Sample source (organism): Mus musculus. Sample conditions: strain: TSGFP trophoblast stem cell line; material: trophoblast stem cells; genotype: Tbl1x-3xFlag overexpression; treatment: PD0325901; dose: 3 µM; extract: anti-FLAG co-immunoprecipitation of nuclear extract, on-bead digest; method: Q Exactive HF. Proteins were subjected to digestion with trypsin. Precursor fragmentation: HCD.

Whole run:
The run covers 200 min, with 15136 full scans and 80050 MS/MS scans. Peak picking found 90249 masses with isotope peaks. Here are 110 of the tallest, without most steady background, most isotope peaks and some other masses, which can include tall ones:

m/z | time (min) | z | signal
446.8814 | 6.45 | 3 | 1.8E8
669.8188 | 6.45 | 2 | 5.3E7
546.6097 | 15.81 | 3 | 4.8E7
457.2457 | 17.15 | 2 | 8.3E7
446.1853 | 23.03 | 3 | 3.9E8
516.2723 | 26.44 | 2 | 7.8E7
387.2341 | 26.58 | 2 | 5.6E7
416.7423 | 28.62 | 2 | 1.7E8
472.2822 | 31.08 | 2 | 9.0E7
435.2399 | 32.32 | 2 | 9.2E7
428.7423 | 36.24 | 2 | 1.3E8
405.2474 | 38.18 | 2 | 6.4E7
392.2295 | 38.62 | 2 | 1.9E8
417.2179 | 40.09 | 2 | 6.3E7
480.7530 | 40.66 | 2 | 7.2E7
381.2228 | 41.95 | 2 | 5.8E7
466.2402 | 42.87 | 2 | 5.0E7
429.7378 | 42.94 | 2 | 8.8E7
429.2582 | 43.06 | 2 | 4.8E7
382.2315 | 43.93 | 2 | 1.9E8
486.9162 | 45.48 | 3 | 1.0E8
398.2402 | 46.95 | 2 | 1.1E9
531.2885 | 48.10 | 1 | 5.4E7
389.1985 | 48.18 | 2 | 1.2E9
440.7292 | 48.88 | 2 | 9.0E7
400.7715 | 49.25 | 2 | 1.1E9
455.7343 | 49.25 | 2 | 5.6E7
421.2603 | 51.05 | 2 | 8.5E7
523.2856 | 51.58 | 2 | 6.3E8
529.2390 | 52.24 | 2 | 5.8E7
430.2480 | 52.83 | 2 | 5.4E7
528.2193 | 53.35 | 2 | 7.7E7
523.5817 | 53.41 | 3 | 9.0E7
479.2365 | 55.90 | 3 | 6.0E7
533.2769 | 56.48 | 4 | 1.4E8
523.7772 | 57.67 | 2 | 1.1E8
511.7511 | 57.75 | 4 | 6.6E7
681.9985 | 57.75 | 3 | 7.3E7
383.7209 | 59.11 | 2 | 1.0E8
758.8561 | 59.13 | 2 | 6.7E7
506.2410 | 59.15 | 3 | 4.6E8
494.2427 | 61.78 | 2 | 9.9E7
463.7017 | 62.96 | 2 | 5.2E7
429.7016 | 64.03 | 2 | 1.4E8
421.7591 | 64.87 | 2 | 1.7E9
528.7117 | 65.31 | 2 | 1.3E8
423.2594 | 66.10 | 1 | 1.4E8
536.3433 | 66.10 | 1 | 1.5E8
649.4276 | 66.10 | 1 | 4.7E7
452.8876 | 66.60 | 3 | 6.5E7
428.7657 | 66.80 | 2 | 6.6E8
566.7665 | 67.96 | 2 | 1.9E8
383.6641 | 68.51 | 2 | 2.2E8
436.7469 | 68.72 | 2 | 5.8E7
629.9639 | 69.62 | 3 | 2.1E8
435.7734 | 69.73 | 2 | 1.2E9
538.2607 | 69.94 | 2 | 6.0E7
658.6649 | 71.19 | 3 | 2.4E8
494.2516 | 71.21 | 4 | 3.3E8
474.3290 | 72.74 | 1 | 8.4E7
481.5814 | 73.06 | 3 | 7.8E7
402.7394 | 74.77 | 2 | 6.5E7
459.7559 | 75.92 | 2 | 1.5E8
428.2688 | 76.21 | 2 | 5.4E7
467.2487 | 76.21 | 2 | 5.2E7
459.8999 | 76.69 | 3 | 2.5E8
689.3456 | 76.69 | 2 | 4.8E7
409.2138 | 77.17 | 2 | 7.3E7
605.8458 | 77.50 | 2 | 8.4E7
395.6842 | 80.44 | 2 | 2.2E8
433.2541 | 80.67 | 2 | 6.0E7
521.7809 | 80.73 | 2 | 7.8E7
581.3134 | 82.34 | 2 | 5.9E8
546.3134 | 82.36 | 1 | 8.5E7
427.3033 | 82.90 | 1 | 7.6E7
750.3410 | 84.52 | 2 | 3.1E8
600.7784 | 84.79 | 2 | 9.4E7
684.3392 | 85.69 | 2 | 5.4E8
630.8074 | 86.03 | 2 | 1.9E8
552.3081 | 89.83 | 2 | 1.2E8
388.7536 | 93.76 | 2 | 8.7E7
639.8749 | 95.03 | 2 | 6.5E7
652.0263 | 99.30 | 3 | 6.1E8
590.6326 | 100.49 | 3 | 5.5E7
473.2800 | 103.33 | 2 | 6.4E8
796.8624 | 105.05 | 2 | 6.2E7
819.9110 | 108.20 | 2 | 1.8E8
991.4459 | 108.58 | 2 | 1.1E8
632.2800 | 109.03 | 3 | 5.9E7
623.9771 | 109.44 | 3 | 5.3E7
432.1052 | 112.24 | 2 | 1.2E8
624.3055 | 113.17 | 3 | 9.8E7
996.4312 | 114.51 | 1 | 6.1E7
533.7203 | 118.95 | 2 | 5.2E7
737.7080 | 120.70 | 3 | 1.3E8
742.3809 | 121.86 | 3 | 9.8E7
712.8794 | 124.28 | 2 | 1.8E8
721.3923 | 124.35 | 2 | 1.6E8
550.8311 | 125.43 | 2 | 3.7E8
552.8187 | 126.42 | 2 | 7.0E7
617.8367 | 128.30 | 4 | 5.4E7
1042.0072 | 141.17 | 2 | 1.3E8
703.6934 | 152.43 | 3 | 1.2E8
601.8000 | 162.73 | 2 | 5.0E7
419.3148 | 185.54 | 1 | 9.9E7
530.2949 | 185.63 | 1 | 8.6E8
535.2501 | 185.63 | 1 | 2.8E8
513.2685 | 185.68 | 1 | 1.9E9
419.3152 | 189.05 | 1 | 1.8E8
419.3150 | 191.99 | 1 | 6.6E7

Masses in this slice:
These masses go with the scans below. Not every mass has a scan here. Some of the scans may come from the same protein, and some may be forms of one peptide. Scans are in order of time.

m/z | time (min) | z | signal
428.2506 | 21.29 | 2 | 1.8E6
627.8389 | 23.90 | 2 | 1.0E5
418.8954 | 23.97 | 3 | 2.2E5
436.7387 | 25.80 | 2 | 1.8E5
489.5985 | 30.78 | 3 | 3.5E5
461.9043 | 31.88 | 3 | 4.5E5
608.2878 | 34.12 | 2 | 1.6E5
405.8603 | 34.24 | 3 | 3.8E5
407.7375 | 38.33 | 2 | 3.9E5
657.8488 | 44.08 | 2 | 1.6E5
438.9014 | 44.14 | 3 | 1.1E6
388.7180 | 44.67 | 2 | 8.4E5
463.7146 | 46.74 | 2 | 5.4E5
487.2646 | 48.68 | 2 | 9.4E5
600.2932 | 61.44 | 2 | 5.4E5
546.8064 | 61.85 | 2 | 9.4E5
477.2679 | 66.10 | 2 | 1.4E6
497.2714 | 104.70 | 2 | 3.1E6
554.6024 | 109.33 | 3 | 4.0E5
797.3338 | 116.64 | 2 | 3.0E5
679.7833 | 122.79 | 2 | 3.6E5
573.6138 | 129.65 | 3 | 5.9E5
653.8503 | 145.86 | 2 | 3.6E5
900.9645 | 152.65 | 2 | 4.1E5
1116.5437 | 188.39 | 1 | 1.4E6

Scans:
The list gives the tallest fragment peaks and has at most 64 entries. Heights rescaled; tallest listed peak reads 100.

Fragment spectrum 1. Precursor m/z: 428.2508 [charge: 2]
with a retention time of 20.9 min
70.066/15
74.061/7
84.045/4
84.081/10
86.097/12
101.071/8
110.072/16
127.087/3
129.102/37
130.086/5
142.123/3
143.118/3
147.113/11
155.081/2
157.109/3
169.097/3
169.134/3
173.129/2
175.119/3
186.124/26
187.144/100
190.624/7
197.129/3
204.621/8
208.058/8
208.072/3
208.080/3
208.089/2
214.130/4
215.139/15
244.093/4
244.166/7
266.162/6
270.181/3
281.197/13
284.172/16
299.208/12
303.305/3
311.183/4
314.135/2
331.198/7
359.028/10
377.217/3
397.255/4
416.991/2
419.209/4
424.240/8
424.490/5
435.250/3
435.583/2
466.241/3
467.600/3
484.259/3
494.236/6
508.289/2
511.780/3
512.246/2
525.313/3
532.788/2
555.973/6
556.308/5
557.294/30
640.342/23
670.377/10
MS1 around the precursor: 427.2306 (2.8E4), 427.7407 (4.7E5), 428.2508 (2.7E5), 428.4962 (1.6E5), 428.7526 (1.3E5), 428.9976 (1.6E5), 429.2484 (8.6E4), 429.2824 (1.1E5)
What it could be:
1) GKLPESPK: 98%
Source protein: Nucleolar transcription factor 1 (Ubtf, P25976)
Identified fragments: 129.102 is y1-H2O | 557.294 is y5 | 186.124 is b2 | 70.066 is imm(P) | 281.197 is b3-H2O | 299.208 is b3 | 86.097 is imm(L/I) | 147.113 is y1 | 84.081 is imm(K-NH3) | 670.377 is y6 | 244.166 is y2 | 331.198 is y3 | 130.086 is y1-NH3 | 84.045 is imm(E-H2O) | 169.097 is b2-NH3 | 314.135 is int(PES)

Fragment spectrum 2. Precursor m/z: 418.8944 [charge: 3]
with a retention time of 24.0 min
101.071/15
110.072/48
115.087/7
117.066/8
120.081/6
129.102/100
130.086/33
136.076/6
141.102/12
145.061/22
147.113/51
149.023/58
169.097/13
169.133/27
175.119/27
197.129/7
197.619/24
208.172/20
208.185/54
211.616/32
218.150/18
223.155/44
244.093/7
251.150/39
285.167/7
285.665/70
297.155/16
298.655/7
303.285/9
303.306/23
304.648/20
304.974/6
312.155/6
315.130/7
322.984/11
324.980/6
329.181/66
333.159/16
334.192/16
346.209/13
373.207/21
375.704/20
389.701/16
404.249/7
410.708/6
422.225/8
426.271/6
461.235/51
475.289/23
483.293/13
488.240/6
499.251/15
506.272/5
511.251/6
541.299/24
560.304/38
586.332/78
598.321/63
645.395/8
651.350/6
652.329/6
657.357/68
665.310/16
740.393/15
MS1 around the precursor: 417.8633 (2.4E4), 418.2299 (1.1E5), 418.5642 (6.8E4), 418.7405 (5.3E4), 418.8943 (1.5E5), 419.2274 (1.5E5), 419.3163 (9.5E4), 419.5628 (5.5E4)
What it could be:
1) SGEKPVPVDQAK: 99%
Source protein: Mediator of RNA polymerase II transcription subunit 6 (Med6, Q921D4)
Identified fragments: 129.102 is y1-H2O | 657.357 is y6 | 329.181 is y6++ | 598.321 is b6 | 147.113 is y1 | 461.235 is y4 | 560.304 is y5 | 130.086 is y1-NH3 | 145.061 is b2 | 218.150 is y2 | 101.071 is imm(Q) | 499.251 is b5 | 346.209 is y3 | 117.066 is a2 | 315.130 is int(DQA) | 511.251 is int(PVDQA) | 312.155 is int(PVD)
Likely also present: RQHGEGLAGSLK (3+, m/z 418.23): 285.167 is b2 | 404.249 is y4 | 422.225 is b3 | 475.289 is y5 | 645.395 is y7 | 665.310 is b6

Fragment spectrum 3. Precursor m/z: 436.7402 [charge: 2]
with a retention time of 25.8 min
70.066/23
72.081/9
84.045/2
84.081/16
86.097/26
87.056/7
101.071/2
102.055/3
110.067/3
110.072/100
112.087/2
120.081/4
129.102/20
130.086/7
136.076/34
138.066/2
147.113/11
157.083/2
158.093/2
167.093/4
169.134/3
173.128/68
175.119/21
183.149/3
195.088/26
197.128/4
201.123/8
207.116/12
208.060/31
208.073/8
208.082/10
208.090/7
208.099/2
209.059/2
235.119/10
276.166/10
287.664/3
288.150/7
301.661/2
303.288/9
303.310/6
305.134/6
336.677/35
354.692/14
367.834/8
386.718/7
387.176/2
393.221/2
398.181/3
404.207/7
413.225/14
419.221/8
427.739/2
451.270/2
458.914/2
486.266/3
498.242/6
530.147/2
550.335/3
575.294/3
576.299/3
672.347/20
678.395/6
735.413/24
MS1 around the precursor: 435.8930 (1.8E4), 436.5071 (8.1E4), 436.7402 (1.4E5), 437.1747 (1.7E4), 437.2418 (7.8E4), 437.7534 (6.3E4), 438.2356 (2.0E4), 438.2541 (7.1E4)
What it could be:
1) HGQVYLR: 98%
Source protein: Ras association domain-containing protein 1 (Rassf1, Q99MK9)
Identified fragments: 110.072 is imm(H) | 136.076 is imm(Y) | 195.088 is b2 | 86.097 is imm(L/I) | 735.413 is y6 | 175.119 is y1 | 72.081 is imm(V) | 404.207 is b4-H2O | 678.395 is y5 | 305.134 is b3-H2O | 167.093 is a2 | 550.335 is y4 | 451.270 is y3 | 158.093 is y1-NH3 | 101.071 is imm(Q) | 84.045 is imm(Q-NH3) | 112.087 is imm(R-NH3) | 427.739 is parent-H2O++

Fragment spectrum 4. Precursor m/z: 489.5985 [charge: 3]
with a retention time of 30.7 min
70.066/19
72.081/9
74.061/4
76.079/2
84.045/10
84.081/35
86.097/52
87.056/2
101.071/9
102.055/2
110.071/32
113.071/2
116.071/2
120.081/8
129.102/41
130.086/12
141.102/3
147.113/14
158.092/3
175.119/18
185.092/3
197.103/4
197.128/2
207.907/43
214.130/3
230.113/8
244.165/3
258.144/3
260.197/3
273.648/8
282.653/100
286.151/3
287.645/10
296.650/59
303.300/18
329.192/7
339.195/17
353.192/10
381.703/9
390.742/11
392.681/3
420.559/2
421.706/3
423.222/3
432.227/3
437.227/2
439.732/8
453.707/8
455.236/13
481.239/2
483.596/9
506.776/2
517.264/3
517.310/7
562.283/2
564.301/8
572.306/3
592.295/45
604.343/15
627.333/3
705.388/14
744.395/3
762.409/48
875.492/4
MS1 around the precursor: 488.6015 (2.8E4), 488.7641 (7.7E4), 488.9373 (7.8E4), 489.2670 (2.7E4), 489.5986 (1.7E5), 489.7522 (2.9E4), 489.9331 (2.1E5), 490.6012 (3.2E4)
What it could be:
1) GRPGSHLGTSTLQR: 99%
Source protein: Zinc finger BED domain-containing protein 6 (Zbed6, D2EAC2)
Identified fragments: 296.650 is b6++ | 86.097 is imm(L/I) | 762.409 is b8 | 592.295 is b6 | 110.071 is imm(H) | 70.066 is imm(P) | 175.119 is y1 | 604.343 is y5 | 455.236 is b5 | 353.192 is b7++ | 84.045 is imm(Q-NH3) | 287.645 is b6-H2O++ | 483.596 is parent-H2O+++ | 381.703 is b8++ | 101.071 is imm(Q) | 564.301 is a6 | 517.310 is y4 | 197.103 is b2-NH3 | 875.492 is y8 | 74.061 is imm(T) | 744.395 is b8-H2O | 158.092 is y1-NH3 | 627.333 is y12++ | 214.130 is b2 | 517.264 is b11-H2O++ | 286.151 is y2-NH3 | 432.227 is b9++ | 423.222 is b9-H2O++ | 437.227 is b5-H2O | 506.776 is y9++

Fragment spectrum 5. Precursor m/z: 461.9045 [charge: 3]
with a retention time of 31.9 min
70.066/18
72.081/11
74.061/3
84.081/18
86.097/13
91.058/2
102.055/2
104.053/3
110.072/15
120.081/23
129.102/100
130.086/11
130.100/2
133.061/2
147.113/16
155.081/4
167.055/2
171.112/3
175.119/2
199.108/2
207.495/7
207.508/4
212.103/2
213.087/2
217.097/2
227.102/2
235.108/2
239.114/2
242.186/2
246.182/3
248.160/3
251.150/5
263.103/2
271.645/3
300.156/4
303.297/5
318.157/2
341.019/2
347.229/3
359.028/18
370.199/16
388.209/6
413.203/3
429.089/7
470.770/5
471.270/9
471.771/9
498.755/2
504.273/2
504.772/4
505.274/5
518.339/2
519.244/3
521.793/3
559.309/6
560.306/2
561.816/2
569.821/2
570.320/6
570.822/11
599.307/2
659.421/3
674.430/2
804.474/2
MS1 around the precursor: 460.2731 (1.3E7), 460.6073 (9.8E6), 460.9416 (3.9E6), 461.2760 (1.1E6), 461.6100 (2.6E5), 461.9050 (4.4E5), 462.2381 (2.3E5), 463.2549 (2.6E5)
What it could be:
1) HLHPGGPEPDVTK: 99%
Source protein: Small kinetochore-associated protein (Knstrn, Q9D9Z1)
Identified fragments: 129.102 is y1-H2O | 84.081 is imm(K-NH3) | 70.066 is imm(P) | 147.113 is y1 | 370.199 is b3-H2O | 110.072 is imm(H) | 86.097 is imm(L/I) | 130.086 is y1-NH3 | 72.081 is imm(V) | 559.309 is y5 | 388.209 is b3 | 251.150 is b2 | 300.156 is b6++ | 519.244 is b10++ | 413.203 is b8++ | 347.229 is y3 | 74.061 is y1++ | 271.645 is b5++ | 248.160 is y2 | 212.103 is int(PGG) | 498.755 is y10++ | 102.055 is imm(E) | 599.307 is b6

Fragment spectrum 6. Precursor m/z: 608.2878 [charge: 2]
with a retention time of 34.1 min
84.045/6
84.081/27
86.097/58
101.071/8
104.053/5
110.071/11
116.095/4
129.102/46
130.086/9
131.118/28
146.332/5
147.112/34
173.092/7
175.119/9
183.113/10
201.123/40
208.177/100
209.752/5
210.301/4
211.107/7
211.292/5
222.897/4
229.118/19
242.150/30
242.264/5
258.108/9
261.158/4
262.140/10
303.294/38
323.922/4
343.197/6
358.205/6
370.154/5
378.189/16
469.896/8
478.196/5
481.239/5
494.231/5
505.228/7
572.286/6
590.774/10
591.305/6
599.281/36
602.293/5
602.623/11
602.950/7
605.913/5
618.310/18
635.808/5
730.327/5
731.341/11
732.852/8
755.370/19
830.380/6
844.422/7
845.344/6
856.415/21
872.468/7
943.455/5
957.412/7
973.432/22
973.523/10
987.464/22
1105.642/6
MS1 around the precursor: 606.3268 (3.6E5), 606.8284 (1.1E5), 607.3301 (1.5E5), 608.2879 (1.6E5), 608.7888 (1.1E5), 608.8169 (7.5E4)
What it could be:
1) EVMTHINEDK: 99%
Source protein: Protein ECT2 (Ect2, Q07139)
Identified fragments: 86.097 is imm(L/I) | 129.102 is y1-H2O | 201.123 is a2 | 599.281 is parent-H2O++ | 147.112 is y1 | 84.081 is imm(K-NH3) | 987.464 is y8 | 856.415 is y7 | 229.118 is b2 | 755.370 is y6 | 618.310 is y5 | 378.189 is y6++ | 110.071 is imm(H) | 262.140 is y2 | 130.086 is y1-NH3 | 211.107 is b2-H2O | 505.228 is y4 | 84.045 is imm(E-H2O) | 370.154 is int(MTH) | 104.053 is imm(M) | 494.231 is y8++

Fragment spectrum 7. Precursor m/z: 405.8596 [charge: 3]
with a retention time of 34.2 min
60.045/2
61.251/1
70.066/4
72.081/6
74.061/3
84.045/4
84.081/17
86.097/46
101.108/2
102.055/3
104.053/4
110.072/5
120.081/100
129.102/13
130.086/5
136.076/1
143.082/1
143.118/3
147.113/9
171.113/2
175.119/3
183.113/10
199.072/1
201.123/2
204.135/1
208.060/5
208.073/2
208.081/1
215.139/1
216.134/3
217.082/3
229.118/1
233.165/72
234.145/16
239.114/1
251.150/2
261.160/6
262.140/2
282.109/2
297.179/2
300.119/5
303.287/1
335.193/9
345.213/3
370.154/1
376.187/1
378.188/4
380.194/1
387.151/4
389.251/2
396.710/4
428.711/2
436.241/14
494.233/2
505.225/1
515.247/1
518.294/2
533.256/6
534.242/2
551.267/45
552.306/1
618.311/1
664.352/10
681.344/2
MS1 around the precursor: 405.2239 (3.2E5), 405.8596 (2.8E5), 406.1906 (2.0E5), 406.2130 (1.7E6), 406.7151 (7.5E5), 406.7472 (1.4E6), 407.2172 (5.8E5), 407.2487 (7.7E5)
Same neutral mass as scan 6, at another charge and at about the same time. The peaks in common include scan 6's b2, y1, y2, y4, y5, y6++ and y8++.
What it could be:
1) EVMTHINEDK: 99%
Source protein: Protein ECT2 (Ect2, Q07139)
Identified fragments: 86.097 is imm(L/I) | 84.081 is imm(K-NH3) | 129.102 is y1-H2O | 147.113 is y1 | 72.081 is imm(V) | 110.072 is imm(H) | 130.086 is y1-NH3 | 104.053 is imm(M) | 378.188 is y6++ | 84.045 is imm(E-H2O) | 102.055 is a1 | 74.061 is y1++ | 201.123 is a2 | 428.711 is y7++ | 262.140 is y2 | 494.233 is y8++ | 101.108 is imm(K) | 505.225 is y4 | 618.311 is y5 | 229.118 is b2

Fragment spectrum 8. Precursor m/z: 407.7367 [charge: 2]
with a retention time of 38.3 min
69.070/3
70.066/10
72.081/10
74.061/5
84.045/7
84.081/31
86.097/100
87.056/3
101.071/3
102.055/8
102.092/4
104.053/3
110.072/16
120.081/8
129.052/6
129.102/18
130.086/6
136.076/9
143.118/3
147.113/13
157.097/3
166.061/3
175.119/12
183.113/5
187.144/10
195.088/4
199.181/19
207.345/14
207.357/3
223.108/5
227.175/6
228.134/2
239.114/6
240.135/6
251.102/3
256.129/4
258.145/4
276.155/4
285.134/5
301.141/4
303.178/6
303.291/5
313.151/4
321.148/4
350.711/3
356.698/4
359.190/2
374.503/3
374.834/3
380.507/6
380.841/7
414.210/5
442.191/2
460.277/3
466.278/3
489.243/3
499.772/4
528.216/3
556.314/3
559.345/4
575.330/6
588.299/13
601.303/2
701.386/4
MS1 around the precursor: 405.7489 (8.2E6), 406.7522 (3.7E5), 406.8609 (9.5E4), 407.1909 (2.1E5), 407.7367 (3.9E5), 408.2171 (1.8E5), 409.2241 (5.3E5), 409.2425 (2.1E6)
What it could be:
1) LLAGPSEK: 95%
Source protein: Ras association domain-containing protein 1 (Rassf1, Q99MK9)
Identified fragments: 86.097 is imm(L/I) | 84.081 is imm(K-NH3) | 199.181 is a2 | 129.102 is y1-H2O | 147.113 is y1 | 588.299 is y6 | 70.066 is imm(P) | 102.055 is imm(E) | 84.045 is imm(E-H2O) | 227.175 is b2 | 130.086 is y1-NH3 | 258.145 is y2-H2O | 276.155 is y2 | 701.386 is y7 | 313.151 is int(AGPS)

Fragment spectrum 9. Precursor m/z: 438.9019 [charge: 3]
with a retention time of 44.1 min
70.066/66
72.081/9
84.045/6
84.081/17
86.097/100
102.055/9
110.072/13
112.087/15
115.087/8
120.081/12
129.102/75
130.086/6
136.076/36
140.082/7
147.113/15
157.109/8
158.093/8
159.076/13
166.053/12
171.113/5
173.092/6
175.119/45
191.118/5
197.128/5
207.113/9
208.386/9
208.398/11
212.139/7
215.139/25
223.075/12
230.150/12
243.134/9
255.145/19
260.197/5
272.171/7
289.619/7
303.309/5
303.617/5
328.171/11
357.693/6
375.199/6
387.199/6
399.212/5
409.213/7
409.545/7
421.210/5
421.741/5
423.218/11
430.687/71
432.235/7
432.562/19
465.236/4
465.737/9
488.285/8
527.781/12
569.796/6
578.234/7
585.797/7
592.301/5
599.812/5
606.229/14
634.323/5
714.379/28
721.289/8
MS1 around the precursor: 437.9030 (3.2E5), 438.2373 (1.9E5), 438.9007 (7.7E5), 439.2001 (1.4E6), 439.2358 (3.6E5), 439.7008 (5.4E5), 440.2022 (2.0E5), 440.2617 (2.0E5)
What it could be:
1) LEETKPEIAER: 99%
Source protein: Dual specificity protein kinase TTK (Ttk, P35761)
Identified fragments: 86.097 is imm(L/I) | 70.066 is imm(P) | 175.119 is y1 | 714.379 is y6 | 215.139 is a2 | 84.081 is imm(K-NH3) | 112.087 is imm(R-NH3) | 527.781 is y9-H2O++ | 102.055 is imm(E) | 243.134 is b2 | 157.109 is y1-H2O | 158.093 is y1-NH3 | 488.285 is y4 | 84.045 is imm(E-H2O) | 375.199 is y3 | 357.693 is y6++ | 592.301 is y10-H2O++ | 421.741 is y7++

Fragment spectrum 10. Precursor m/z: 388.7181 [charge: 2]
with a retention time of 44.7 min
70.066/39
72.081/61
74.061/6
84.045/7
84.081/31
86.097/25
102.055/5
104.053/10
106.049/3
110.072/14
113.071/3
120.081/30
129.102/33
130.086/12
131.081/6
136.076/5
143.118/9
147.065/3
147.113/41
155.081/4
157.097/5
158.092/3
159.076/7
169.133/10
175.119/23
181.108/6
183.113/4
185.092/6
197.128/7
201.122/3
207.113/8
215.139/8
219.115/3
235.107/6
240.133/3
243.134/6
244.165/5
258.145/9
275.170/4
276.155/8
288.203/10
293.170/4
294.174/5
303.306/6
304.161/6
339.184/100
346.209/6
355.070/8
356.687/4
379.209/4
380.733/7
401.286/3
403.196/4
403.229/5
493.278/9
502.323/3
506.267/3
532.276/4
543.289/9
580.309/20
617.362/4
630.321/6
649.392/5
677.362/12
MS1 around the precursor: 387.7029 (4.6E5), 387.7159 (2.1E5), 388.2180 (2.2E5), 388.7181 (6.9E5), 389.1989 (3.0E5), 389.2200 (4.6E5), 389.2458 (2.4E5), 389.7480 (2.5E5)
What it could be:
1) VPSFAQK: 99%
Source protein: Cyclin-G-associated kinase (Gak, Q99KY4)
Identified fragments: 339.184 is y6++ | 72.081 is imm(V) | 147.113 is y1 | 70.066 is imm(P) | 129.102 is y1-H2O | 84.081 is imm(K-NH3) | 120.081 is imm(F) | 580.309 is y5 | 677.362 is y6 | 130.086 is y1-NH3 | 169.133 is a2 | 258.145 is y2-NH3 | 493.278 is y4 | 207.113 is int(SF-CO) | 84.045 is imm(Q-NH3) | 197.128 is b2 | 185.092 is int(PS) | 235.107 is int(SF) | 346.209 is y3 | 630.321 is b6 | 157.097 is int(PS-CO) | 403.196 is int(PSFA) | 275.170 is y2

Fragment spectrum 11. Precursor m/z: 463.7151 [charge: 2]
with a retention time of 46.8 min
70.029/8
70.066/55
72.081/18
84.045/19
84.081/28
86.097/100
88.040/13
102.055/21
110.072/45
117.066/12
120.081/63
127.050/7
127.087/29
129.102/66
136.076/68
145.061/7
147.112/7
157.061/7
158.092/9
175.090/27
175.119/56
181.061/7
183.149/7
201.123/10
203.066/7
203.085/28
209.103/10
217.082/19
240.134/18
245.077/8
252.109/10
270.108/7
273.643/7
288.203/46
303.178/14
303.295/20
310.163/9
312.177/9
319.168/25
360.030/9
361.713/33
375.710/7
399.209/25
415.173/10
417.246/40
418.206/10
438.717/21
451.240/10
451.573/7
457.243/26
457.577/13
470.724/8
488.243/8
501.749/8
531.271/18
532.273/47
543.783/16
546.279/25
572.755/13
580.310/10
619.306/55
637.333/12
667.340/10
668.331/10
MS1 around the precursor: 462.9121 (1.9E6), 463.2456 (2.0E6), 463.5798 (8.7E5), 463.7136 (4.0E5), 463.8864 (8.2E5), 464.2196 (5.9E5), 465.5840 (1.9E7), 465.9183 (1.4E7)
What it could be:
1) GSDSYELR: 99%
Source protein: Dual specificity protein kinase TTK (Ttk, P35761)
Identified fragments: 86.097 is imm(L/I) | 136.076 is imm(Y) | 175.119 is y1 | 288.203 is y2 | 417.246 is y3 | 102.055 is imm(E) | 84.045 is imm(E-H2O) | 88.040 is imm(D) | 117.066 is a2 | 667.340 is y5 | 580.310 is y4 | 158.092 is y1-NH3 | 145.061 is b2 | 127.050 is b2-H2O

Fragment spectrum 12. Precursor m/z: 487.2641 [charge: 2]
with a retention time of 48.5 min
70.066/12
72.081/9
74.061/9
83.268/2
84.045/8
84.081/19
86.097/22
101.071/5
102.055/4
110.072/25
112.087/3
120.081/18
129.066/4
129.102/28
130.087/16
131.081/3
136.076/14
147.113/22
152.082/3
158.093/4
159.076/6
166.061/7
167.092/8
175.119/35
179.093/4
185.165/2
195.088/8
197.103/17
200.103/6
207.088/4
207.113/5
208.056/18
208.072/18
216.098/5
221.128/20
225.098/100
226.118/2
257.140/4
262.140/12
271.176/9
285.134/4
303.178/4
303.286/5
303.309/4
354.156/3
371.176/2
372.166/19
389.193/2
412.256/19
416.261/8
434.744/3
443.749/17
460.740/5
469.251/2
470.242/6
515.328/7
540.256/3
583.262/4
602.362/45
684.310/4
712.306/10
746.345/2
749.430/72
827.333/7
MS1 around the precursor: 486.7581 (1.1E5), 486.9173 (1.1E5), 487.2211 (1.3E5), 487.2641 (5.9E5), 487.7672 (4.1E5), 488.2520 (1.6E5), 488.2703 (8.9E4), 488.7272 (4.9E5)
What it could be:
1) SHFSVIGAR: 99%
Source protein: Cyclin-G-associated kinase (Gak, Q99KY4)
Identified fragments: 225.098 is b2 | 749.430 is y7 | 602.362 is y6 | 175.119 is y1 | 110.072 is imm(H) | 86.097 is imm(L/I) | 372.166 is b3 | 120.081 is imm(F) | 197.103 is a2 | 443.749 is y8++ | 72.081 is imm(V) | 416.261 is y4 | 515.328 is y5 | 101.071 is int(GA-CO) | 129.066 is int(GA) | 303.178 is y3 | 207.088 is b2-H2O | 257.140 is int(HF-CO) | 158.093 is y1-NH3 | 285.134 is int(HF) | 354.156 is b3-H2O | 434.744 is y8-H2O++ | 112.087 is imm(R-NH3) | 540.256 is b5-H2O

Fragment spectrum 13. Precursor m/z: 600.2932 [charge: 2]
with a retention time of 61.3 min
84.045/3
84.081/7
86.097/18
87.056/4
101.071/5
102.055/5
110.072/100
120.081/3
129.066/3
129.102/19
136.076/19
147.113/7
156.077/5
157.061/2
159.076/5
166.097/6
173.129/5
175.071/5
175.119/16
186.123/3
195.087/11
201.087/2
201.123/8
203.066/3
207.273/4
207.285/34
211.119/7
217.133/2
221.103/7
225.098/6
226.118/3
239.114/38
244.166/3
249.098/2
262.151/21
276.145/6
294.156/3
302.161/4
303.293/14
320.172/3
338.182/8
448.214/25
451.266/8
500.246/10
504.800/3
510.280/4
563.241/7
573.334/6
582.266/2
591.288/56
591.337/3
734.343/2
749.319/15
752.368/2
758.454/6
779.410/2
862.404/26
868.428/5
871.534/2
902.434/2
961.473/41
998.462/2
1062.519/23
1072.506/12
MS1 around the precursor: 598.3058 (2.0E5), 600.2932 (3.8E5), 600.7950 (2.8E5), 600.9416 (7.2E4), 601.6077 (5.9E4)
What it could be:
1) HTVLWDGESR: 99%
Source protein: Cyclin-G-associated kinase (Gak, Q99KY4)
Identified fragments: 110.072 is imm(H) | 591.288 is parent-H2O++ | 961.473 is y8 | 239.114 is b2 | 862.404 is y7 | 448.214 is y4 | 1062.519 is y9 | 262.151 is y2 | 86.097 is imm(L/I) | 175.119 is y1 | 749.319 is y6 | 201.123 is int(TV) | 338.182 is b3 | 451.266 is b4 | 211.119 is a2 | 221.103 is b2-H2O | 563.241 is y5 | 173.129 is int(TV-CO) | 102.055 is imm(E) | 320.172 is b3-H2O | 84.045 is imm(E-H2O) | 752.368 is b6

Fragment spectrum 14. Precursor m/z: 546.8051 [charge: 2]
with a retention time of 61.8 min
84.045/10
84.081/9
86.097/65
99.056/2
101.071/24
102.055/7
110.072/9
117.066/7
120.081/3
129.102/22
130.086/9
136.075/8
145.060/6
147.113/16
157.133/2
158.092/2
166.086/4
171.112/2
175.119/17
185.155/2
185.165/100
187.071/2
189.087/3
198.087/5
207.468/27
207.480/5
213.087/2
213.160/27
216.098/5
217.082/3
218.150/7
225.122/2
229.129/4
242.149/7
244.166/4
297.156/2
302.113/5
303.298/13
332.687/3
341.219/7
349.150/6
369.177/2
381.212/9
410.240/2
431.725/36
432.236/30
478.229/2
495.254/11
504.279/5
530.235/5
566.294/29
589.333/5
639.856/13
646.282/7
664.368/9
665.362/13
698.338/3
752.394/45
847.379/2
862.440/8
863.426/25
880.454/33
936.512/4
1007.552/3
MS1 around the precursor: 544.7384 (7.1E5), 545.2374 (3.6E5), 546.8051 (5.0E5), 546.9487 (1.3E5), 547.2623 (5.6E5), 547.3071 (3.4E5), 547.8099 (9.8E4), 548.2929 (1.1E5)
What it could be:
1) VIQSVANYAK: 99%
Source protein: Cyclin-G-associated kinase (Gak, Q99KY4)
Identified fragments: 185.165 is a2 | 86.097 is imm(L/I) | 752.394 is y7 | 431.725 is y8-H2O++ | 880.454 is y8 | 566.294 is y5 | 213.160 is b2 | 863.426 is y8-NH3 | 101.071 is imm(Q) | 129.102 is y1-H2O | 147.113 is y1 | 665.362 is y6 | 495.254 is y4 | 84.045 is imm(Q-NH3) | 84.081 is imm(K-NH3) | 381.212 is y3 | 130.086 is y1-NH3 | 862.440 is y8-H2O | 136.075 is imm(Y) | 341.219 is b3 | 218.150 is y2 | 242.149 is int(IQ) | 349.150 is int(ANY) | 216.098 is int(QS) | 198.087 is int(QS-H2O) | 410.240 is b4-H2O | 171.112 is int(VA) | 478.229 is y4-NH3

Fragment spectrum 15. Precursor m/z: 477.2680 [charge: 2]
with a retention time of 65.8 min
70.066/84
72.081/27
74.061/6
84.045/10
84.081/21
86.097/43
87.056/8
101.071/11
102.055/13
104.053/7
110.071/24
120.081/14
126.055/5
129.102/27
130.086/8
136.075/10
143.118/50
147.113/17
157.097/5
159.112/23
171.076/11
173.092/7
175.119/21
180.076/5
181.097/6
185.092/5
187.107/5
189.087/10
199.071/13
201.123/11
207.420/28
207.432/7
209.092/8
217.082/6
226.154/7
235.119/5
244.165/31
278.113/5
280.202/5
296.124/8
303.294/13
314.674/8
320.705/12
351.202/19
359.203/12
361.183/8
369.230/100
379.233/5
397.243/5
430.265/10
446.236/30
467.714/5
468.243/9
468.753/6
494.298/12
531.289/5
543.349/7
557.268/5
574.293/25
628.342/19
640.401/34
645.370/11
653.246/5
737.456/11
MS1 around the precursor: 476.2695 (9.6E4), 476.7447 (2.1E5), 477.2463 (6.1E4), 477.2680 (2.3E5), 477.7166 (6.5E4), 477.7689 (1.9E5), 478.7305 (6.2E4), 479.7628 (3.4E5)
What it could be:
1) ESPPISVPK: 99%
Source protein: Dual specificity protein kinase TTK (Ttk, P35761)
Identified fragments: 369.230 is y7++ | 70.066 is imm(P) | 86.097 is imm(L/I) | 640.401 is y6 | 244.165 is y2 | 72.081 is imm(V) | 129.102 is y1-H2O | 159.112 is int(SV-CO) | 84.081 is imm(K-NH3) | 147.113 is y1 | 102.055 is a1 | 199.071 is b2-H2O | 320.705 is y6++ | 494.298 is int(PPISV) | 737.456 is y7 | 201.123 is int(IS) | 189.087 is a2 | 84.045 is imm(E-H2O) | 430.265 is y4 | 296.124 is b3-H2O | 130.086 is y1-NH3 | 226.154 is y2-H2O | 543.349 is y5 | 468.753 is parent-NH3++ | 217.082 is b2 | 157.097 is int(SP-CO) | 187.107 is int(SV) | 185.092 is int(SP) | 397.243 is int(PISV)

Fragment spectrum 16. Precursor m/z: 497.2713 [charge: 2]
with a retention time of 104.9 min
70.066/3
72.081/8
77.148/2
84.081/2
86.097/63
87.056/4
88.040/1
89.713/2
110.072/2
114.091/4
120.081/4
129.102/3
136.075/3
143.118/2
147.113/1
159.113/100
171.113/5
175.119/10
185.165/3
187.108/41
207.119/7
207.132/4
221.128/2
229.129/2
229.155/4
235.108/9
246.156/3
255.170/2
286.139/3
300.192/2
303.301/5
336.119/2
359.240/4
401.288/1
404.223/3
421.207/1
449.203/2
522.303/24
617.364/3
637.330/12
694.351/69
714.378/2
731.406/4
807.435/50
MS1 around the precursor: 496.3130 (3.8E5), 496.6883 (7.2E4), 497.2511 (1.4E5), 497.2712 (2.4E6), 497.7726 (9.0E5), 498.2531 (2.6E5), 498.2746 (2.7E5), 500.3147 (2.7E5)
What it could be:
1) SVIGDYLAR: 99%
Source protein: Nucleolar transcription factor 1 (Ubtf, P25976)
Identified fragments: 159.113 is a2 | 694.351 is y6 | 86.097 is imm(L/I) | 807.435 is y7 | 187.108 is b2 | 522.303 is y4 | 637.330 is y5 | 175.119 is y1 | 72.081 is imm(V) | 171.113 is int(IG) | 359.240 is y3 | 286.139 is int(IGD) | 246.156 is y2 | 404.223 is y7++ | 136.075 is imm(Y) | 449.203 is int(IGDY) | 336.119 is int(GDY) | 143.118 is int(IG-CO) | 229.129 is y2-NH3 | 300.192 is b3 | 88.040 is imm(D)

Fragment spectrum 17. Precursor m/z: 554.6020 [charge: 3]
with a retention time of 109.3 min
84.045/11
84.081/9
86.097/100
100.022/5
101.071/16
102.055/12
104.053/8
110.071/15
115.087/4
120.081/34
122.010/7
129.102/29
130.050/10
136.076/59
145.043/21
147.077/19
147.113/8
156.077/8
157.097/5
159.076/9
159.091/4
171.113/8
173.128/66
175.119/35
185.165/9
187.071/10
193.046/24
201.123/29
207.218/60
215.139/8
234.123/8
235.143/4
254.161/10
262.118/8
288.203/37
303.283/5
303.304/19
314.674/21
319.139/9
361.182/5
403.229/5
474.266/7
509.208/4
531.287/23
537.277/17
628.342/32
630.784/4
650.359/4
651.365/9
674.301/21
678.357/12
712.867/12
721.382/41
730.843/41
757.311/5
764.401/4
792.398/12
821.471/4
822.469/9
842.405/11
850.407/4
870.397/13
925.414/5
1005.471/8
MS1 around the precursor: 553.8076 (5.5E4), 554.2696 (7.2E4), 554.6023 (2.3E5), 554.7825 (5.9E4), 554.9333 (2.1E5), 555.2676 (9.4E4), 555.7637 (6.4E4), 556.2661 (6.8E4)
What it could be:
1) AC(mmts)PRPEGLNFQDLR: 99%
Source protein: Replication protein A 32 kDa subunit (Rpa2, Q62193)
Identified fragments: 86.097 is imm(L/I) | 721.382 is y12++ | 288.203 is y2 | 175.119 is y1 | 120.081 is imm(F) | 193.046 is a2 | 531.287 is y4 | 537.277 is y9-H2O++ | 101.071 is imm(Q) | 870.397 is b8 | 678.357 is y5 | 792.398 is y6 | 712.867 is y12-NH3++ | 102.055 is imm(E) | 842.405 is a8 | 84.045 is imm(E-H2O) | 403.229 is y3 | 757.311 is b7 | 650.359 is int(PRPEGL)

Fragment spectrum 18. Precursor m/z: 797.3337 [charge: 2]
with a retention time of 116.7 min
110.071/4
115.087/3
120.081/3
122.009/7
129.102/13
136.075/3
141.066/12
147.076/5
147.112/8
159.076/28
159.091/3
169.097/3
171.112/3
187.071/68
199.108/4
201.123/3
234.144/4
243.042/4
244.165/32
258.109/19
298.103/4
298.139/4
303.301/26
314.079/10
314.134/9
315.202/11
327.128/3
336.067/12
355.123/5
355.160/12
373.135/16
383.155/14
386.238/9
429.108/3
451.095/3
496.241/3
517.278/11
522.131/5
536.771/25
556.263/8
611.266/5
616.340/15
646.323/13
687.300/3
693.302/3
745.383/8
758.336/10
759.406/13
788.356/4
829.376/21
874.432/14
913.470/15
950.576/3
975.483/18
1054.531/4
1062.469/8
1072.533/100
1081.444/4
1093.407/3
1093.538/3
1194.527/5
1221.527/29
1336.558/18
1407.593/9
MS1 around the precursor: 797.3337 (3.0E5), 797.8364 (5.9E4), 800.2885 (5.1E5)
What it could be:
1) GEADC(mmts)PTDLEMAAPK: 99%
Source protein: Nucleolar transcription factor 1 (Ubtf, P25976)
Identified fragments: 1072.533 is y10 | 187.071 is b2 | 244.165 is y2 | 1221.527 is y11 | 159.076 is a2 | 536.771 is y10++ | 258.109 is b3 | 975.483 is y9 | 1336.558 is y12 | 373.135 is b4 | 874.432 is y8 | 646.323 is y6 | 759.406 is y7 | 129.102 is y1-H2O | 336.067 is int(ADC(mmts)) | 315.202 is y3 | 517.278 is y5 | 386.238 is y4 | 314.134 is int(PTD) | 1407.593 is y13 | 556.263 is int(PTDLE) | 147.112 is y1 | 355.123 is b4-H2O | 611.266 is y11++ | 522.131 is b5 | 1054.531 is y10-H2O | 199.108 is int(PT) | 687.300 is int(PTDLEM) | 171.112 is int(PT-CO) | 169.097 is int(AP)

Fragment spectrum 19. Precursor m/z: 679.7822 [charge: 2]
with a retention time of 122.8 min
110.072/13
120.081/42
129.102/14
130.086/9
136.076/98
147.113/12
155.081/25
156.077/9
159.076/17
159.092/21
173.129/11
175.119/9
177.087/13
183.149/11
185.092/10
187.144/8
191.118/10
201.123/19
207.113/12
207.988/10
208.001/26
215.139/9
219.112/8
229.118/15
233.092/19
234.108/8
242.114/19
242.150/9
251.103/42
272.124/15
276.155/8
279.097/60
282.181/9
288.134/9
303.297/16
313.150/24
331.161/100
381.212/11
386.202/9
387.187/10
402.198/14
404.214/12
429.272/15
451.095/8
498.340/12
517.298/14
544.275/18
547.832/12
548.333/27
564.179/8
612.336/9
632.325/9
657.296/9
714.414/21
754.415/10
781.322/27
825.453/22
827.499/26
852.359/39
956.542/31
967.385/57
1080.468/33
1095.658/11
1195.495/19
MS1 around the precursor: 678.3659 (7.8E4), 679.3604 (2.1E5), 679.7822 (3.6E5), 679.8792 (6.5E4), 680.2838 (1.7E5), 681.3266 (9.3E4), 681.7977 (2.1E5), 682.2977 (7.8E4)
What it could be:
1) YDLDAC(mmts)DIQEK: 99%
Source protein: Cyclin-G-associated kinase (Gak, Q99KY4)
Identified fragments: 136.076 is imm(Y) | 279.097 is b2 | 967.385 is y8 | 251.103 is a2 | 852.359 is y7 | 1080.468 is y9 | 781.322 is y6 | 1195.495 is y10 | 517.298 is y4 | 129.102 is y1-H2O | 404.214 is y3 | 147.113 is y1 | 387.187 is y3-NH3 | 632.325 is y5 | 386.202 is y3-H2O | 130.086 is y1-NH3 | 451.095 is int(DAC(mmts)D) | 276.155 is y2

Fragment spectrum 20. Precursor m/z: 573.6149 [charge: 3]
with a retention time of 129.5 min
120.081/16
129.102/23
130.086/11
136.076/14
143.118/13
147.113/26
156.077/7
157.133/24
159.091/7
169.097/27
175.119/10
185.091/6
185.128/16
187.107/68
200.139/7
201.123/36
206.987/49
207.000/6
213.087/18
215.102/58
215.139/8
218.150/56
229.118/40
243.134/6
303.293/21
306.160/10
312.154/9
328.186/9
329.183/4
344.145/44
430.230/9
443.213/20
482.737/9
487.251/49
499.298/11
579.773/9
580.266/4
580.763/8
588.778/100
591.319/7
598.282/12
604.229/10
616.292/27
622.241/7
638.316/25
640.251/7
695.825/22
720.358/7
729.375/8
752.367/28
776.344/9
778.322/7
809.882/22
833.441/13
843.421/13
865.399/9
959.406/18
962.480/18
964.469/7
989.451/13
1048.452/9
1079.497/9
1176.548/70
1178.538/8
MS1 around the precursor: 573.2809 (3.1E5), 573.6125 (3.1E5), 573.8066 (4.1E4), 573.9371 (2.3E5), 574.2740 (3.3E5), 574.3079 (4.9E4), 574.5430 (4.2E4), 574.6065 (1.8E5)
What it could be: not identified

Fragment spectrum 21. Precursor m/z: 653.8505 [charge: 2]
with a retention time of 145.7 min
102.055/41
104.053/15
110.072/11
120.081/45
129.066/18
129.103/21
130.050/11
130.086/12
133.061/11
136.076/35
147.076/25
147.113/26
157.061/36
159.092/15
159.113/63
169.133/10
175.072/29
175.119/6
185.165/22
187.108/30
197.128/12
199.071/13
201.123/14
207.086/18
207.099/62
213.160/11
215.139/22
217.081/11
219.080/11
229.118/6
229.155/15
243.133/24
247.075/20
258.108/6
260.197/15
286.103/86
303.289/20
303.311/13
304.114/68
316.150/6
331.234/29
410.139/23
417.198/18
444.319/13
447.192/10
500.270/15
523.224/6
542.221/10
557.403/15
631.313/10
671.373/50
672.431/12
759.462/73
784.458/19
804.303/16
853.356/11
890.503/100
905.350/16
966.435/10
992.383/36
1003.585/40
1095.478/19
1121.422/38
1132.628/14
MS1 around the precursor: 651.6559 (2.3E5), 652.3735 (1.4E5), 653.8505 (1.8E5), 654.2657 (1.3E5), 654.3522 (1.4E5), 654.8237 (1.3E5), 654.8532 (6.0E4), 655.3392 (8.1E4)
What it could be:
1) SSELMSDLIALK: 99%
Source protein: Dual specificity protein kinase TTK (Ttk, P35761)
Identified fragments: 890.503 is y8 | 286.103 is b3-H2O | 759.462 is y7 | 304.114 is b3 | 102.055 is imm(E) | 1003.585 is y9 | 157.061 is b2-H2O | 331.234 is y3 | 175.072 is b2 | 147.113 is y1 | 147.076 is a2 | 243.133 is int(EL) | 215.139 is int(EL-CO) | 129.103 is y1-H2O | 417.198 is b4 | 260.197 is y2 | 557.403 is y5 | 104.053 is imm(M) | 1132.628 is y10 | 201.123 is int(DL-CO) | 199.071 is int(SE-H2O) | 444.319 is y4 | 672.431 is y6 | 130.086 is y1-NH3 | 217.081 is int(SE) | 219.080 is int(MS) | 447.192 is int(LMSD) | 229.118 is int(DL)
Likely also present: SVESTC(mmts)LC(mmts)FAR (2+, m/z 654.27): 175.119 is y1 | 187.108 is b2 | 316.150 is b3 | 542.221 is y4 | 804.303 is y6 | 905.350 is y7 | 992.383 is y8 | 1121.422 is y9

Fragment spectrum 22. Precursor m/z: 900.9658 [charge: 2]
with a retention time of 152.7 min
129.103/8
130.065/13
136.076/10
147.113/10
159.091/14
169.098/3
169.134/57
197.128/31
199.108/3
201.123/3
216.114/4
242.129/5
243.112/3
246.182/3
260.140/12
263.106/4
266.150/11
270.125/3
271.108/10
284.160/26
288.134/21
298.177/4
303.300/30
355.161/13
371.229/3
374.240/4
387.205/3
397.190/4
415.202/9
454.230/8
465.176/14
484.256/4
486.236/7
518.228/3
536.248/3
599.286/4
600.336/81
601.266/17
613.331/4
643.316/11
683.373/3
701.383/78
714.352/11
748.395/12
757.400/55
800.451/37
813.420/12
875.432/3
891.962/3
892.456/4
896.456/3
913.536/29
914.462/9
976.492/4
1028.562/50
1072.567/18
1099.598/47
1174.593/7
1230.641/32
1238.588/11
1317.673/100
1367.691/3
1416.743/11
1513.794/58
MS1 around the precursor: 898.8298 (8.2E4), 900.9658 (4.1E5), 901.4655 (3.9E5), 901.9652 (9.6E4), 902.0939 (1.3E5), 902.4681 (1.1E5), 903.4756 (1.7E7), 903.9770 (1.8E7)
What it could be:
1) WTPVSMADLVTPEQVK: 99%
Source protein: Cyclin-G-associated kinase (Gak, Q99KY4)
Identified fragments: 1317.673 is y12 | 600.336 is y5 | 701.383 is y6 | 1513.794 is y14 | 169.134 is int(PV-CO) | 757.400 is y14++ | 1028.562 is y9 | 1099.598 is y10 | 800.451 is y7 | 1230.641 is y11 | 197.128 is int(PV) | 913.536 is y8 | 284.160 is int(PVS) | 288.134 is b2 | 601.266 is int(PVSMAD) | 159.091 is imm(W) | 355.161 is int(PEQ) | 260.140 is a2 | 748.395 is y14-H2O++ | 1416.743 is y13 | 266.150 is int(PVS-H2O) | 147.113 is y1 | 415.202 is int(PVSM) | 454.230 is int(PEQV) | 129.103 is y1-H2O | 486.236 is int(PVSMA) | 374.240 is y3 | 484.256 is b4 | 298.177 is int(TPV) | 892.456 is parent-NH3++ | 201.123 is int(VT) | 270.125 is b2-H2O | 246.182 is y2 | 683.373 is y6-H2O | 891.962 is parent-H2O++ | 199.108 is int(TP)

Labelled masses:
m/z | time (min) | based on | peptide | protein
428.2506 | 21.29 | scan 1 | GKLPESPK | Ubtf
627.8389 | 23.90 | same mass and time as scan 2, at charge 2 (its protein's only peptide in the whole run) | SGEKPVPVDQAK | Med6 (rests on one peptide)
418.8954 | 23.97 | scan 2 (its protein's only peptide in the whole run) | SGEKPVPVDQAK | Med6 (rests on one peptide)
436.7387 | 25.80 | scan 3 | HGQVYLR | Rassf1
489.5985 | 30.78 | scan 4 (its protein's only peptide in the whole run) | GRPGSHLGTSTLQR | Zbed6 (rests on one peptide)
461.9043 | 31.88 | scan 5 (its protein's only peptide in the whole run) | HLHPGGPEPDVTK | Knstrn (rests on one peptide)
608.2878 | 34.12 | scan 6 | EVMTHINEDK | Ect2
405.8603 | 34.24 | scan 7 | EVMTHINEDK | Ect2
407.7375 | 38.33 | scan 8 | LLAGPSEK | Rassf1
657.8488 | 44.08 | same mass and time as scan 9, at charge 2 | LEETKPEIAER | Ttk
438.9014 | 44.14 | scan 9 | LEETKPEIAER | Ttk
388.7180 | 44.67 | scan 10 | VPSFAQK | Gak
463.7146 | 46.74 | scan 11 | GSDSYELR | Ttk
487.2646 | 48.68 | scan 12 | SHFSVIGAR | Gak
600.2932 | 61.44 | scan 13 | HTVLWDGESR | Gak
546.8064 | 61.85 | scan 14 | VIQSVANYAK | Gak
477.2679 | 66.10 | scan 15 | ESPPISVPK | Ttk
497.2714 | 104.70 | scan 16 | SVIGDYLAR | Ubtf
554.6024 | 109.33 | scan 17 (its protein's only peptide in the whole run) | AC(mmts)PRPEGLNFQDLR | Rpa2 (rests on one peptide)
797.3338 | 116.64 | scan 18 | GEADC(mmts)PTDLEMAAPK | Ubtf
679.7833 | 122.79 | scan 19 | YDLDAC(mmts)DIQEK | Gak
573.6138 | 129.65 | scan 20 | not assigned | -
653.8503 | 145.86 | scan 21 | SSELMSDLIALK | Ttk
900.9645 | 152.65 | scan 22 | WTPVSMADLVTPEQVK | Gak
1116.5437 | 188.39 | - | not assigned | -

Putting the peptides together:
- Scans 1, 16 and 18: 3 peptides of Nucleolar transcription factor 1 (Ubtf, P25976). These scans cover residues 3-17, 479-486 and 495-503 of its 765 residues.
- Scans 3 and 8: 2 peptides of Ras association domain-containing protein 1 (Rassf1, Q99MK9). These scans cover residues 251-257 and 270-277 of its 340 residues.
- Scans 9, 11, 15 and 21: 4 peptides of Dual specificity protein kinase TTK (Ttk, P35761). These scans cover residues 339-346, 366-377, 387-397 and 434-442 of its 856 residues.
- Scans 10, 12, 13, 14, 19 and 22: 6 peptides of Cyclin-G-associated kinase (Gak, Q99KY4). These scans cover residues 394-403, 684-694, 1146-1154, 1161-1167 and 1233-1258 of its 1305 residues.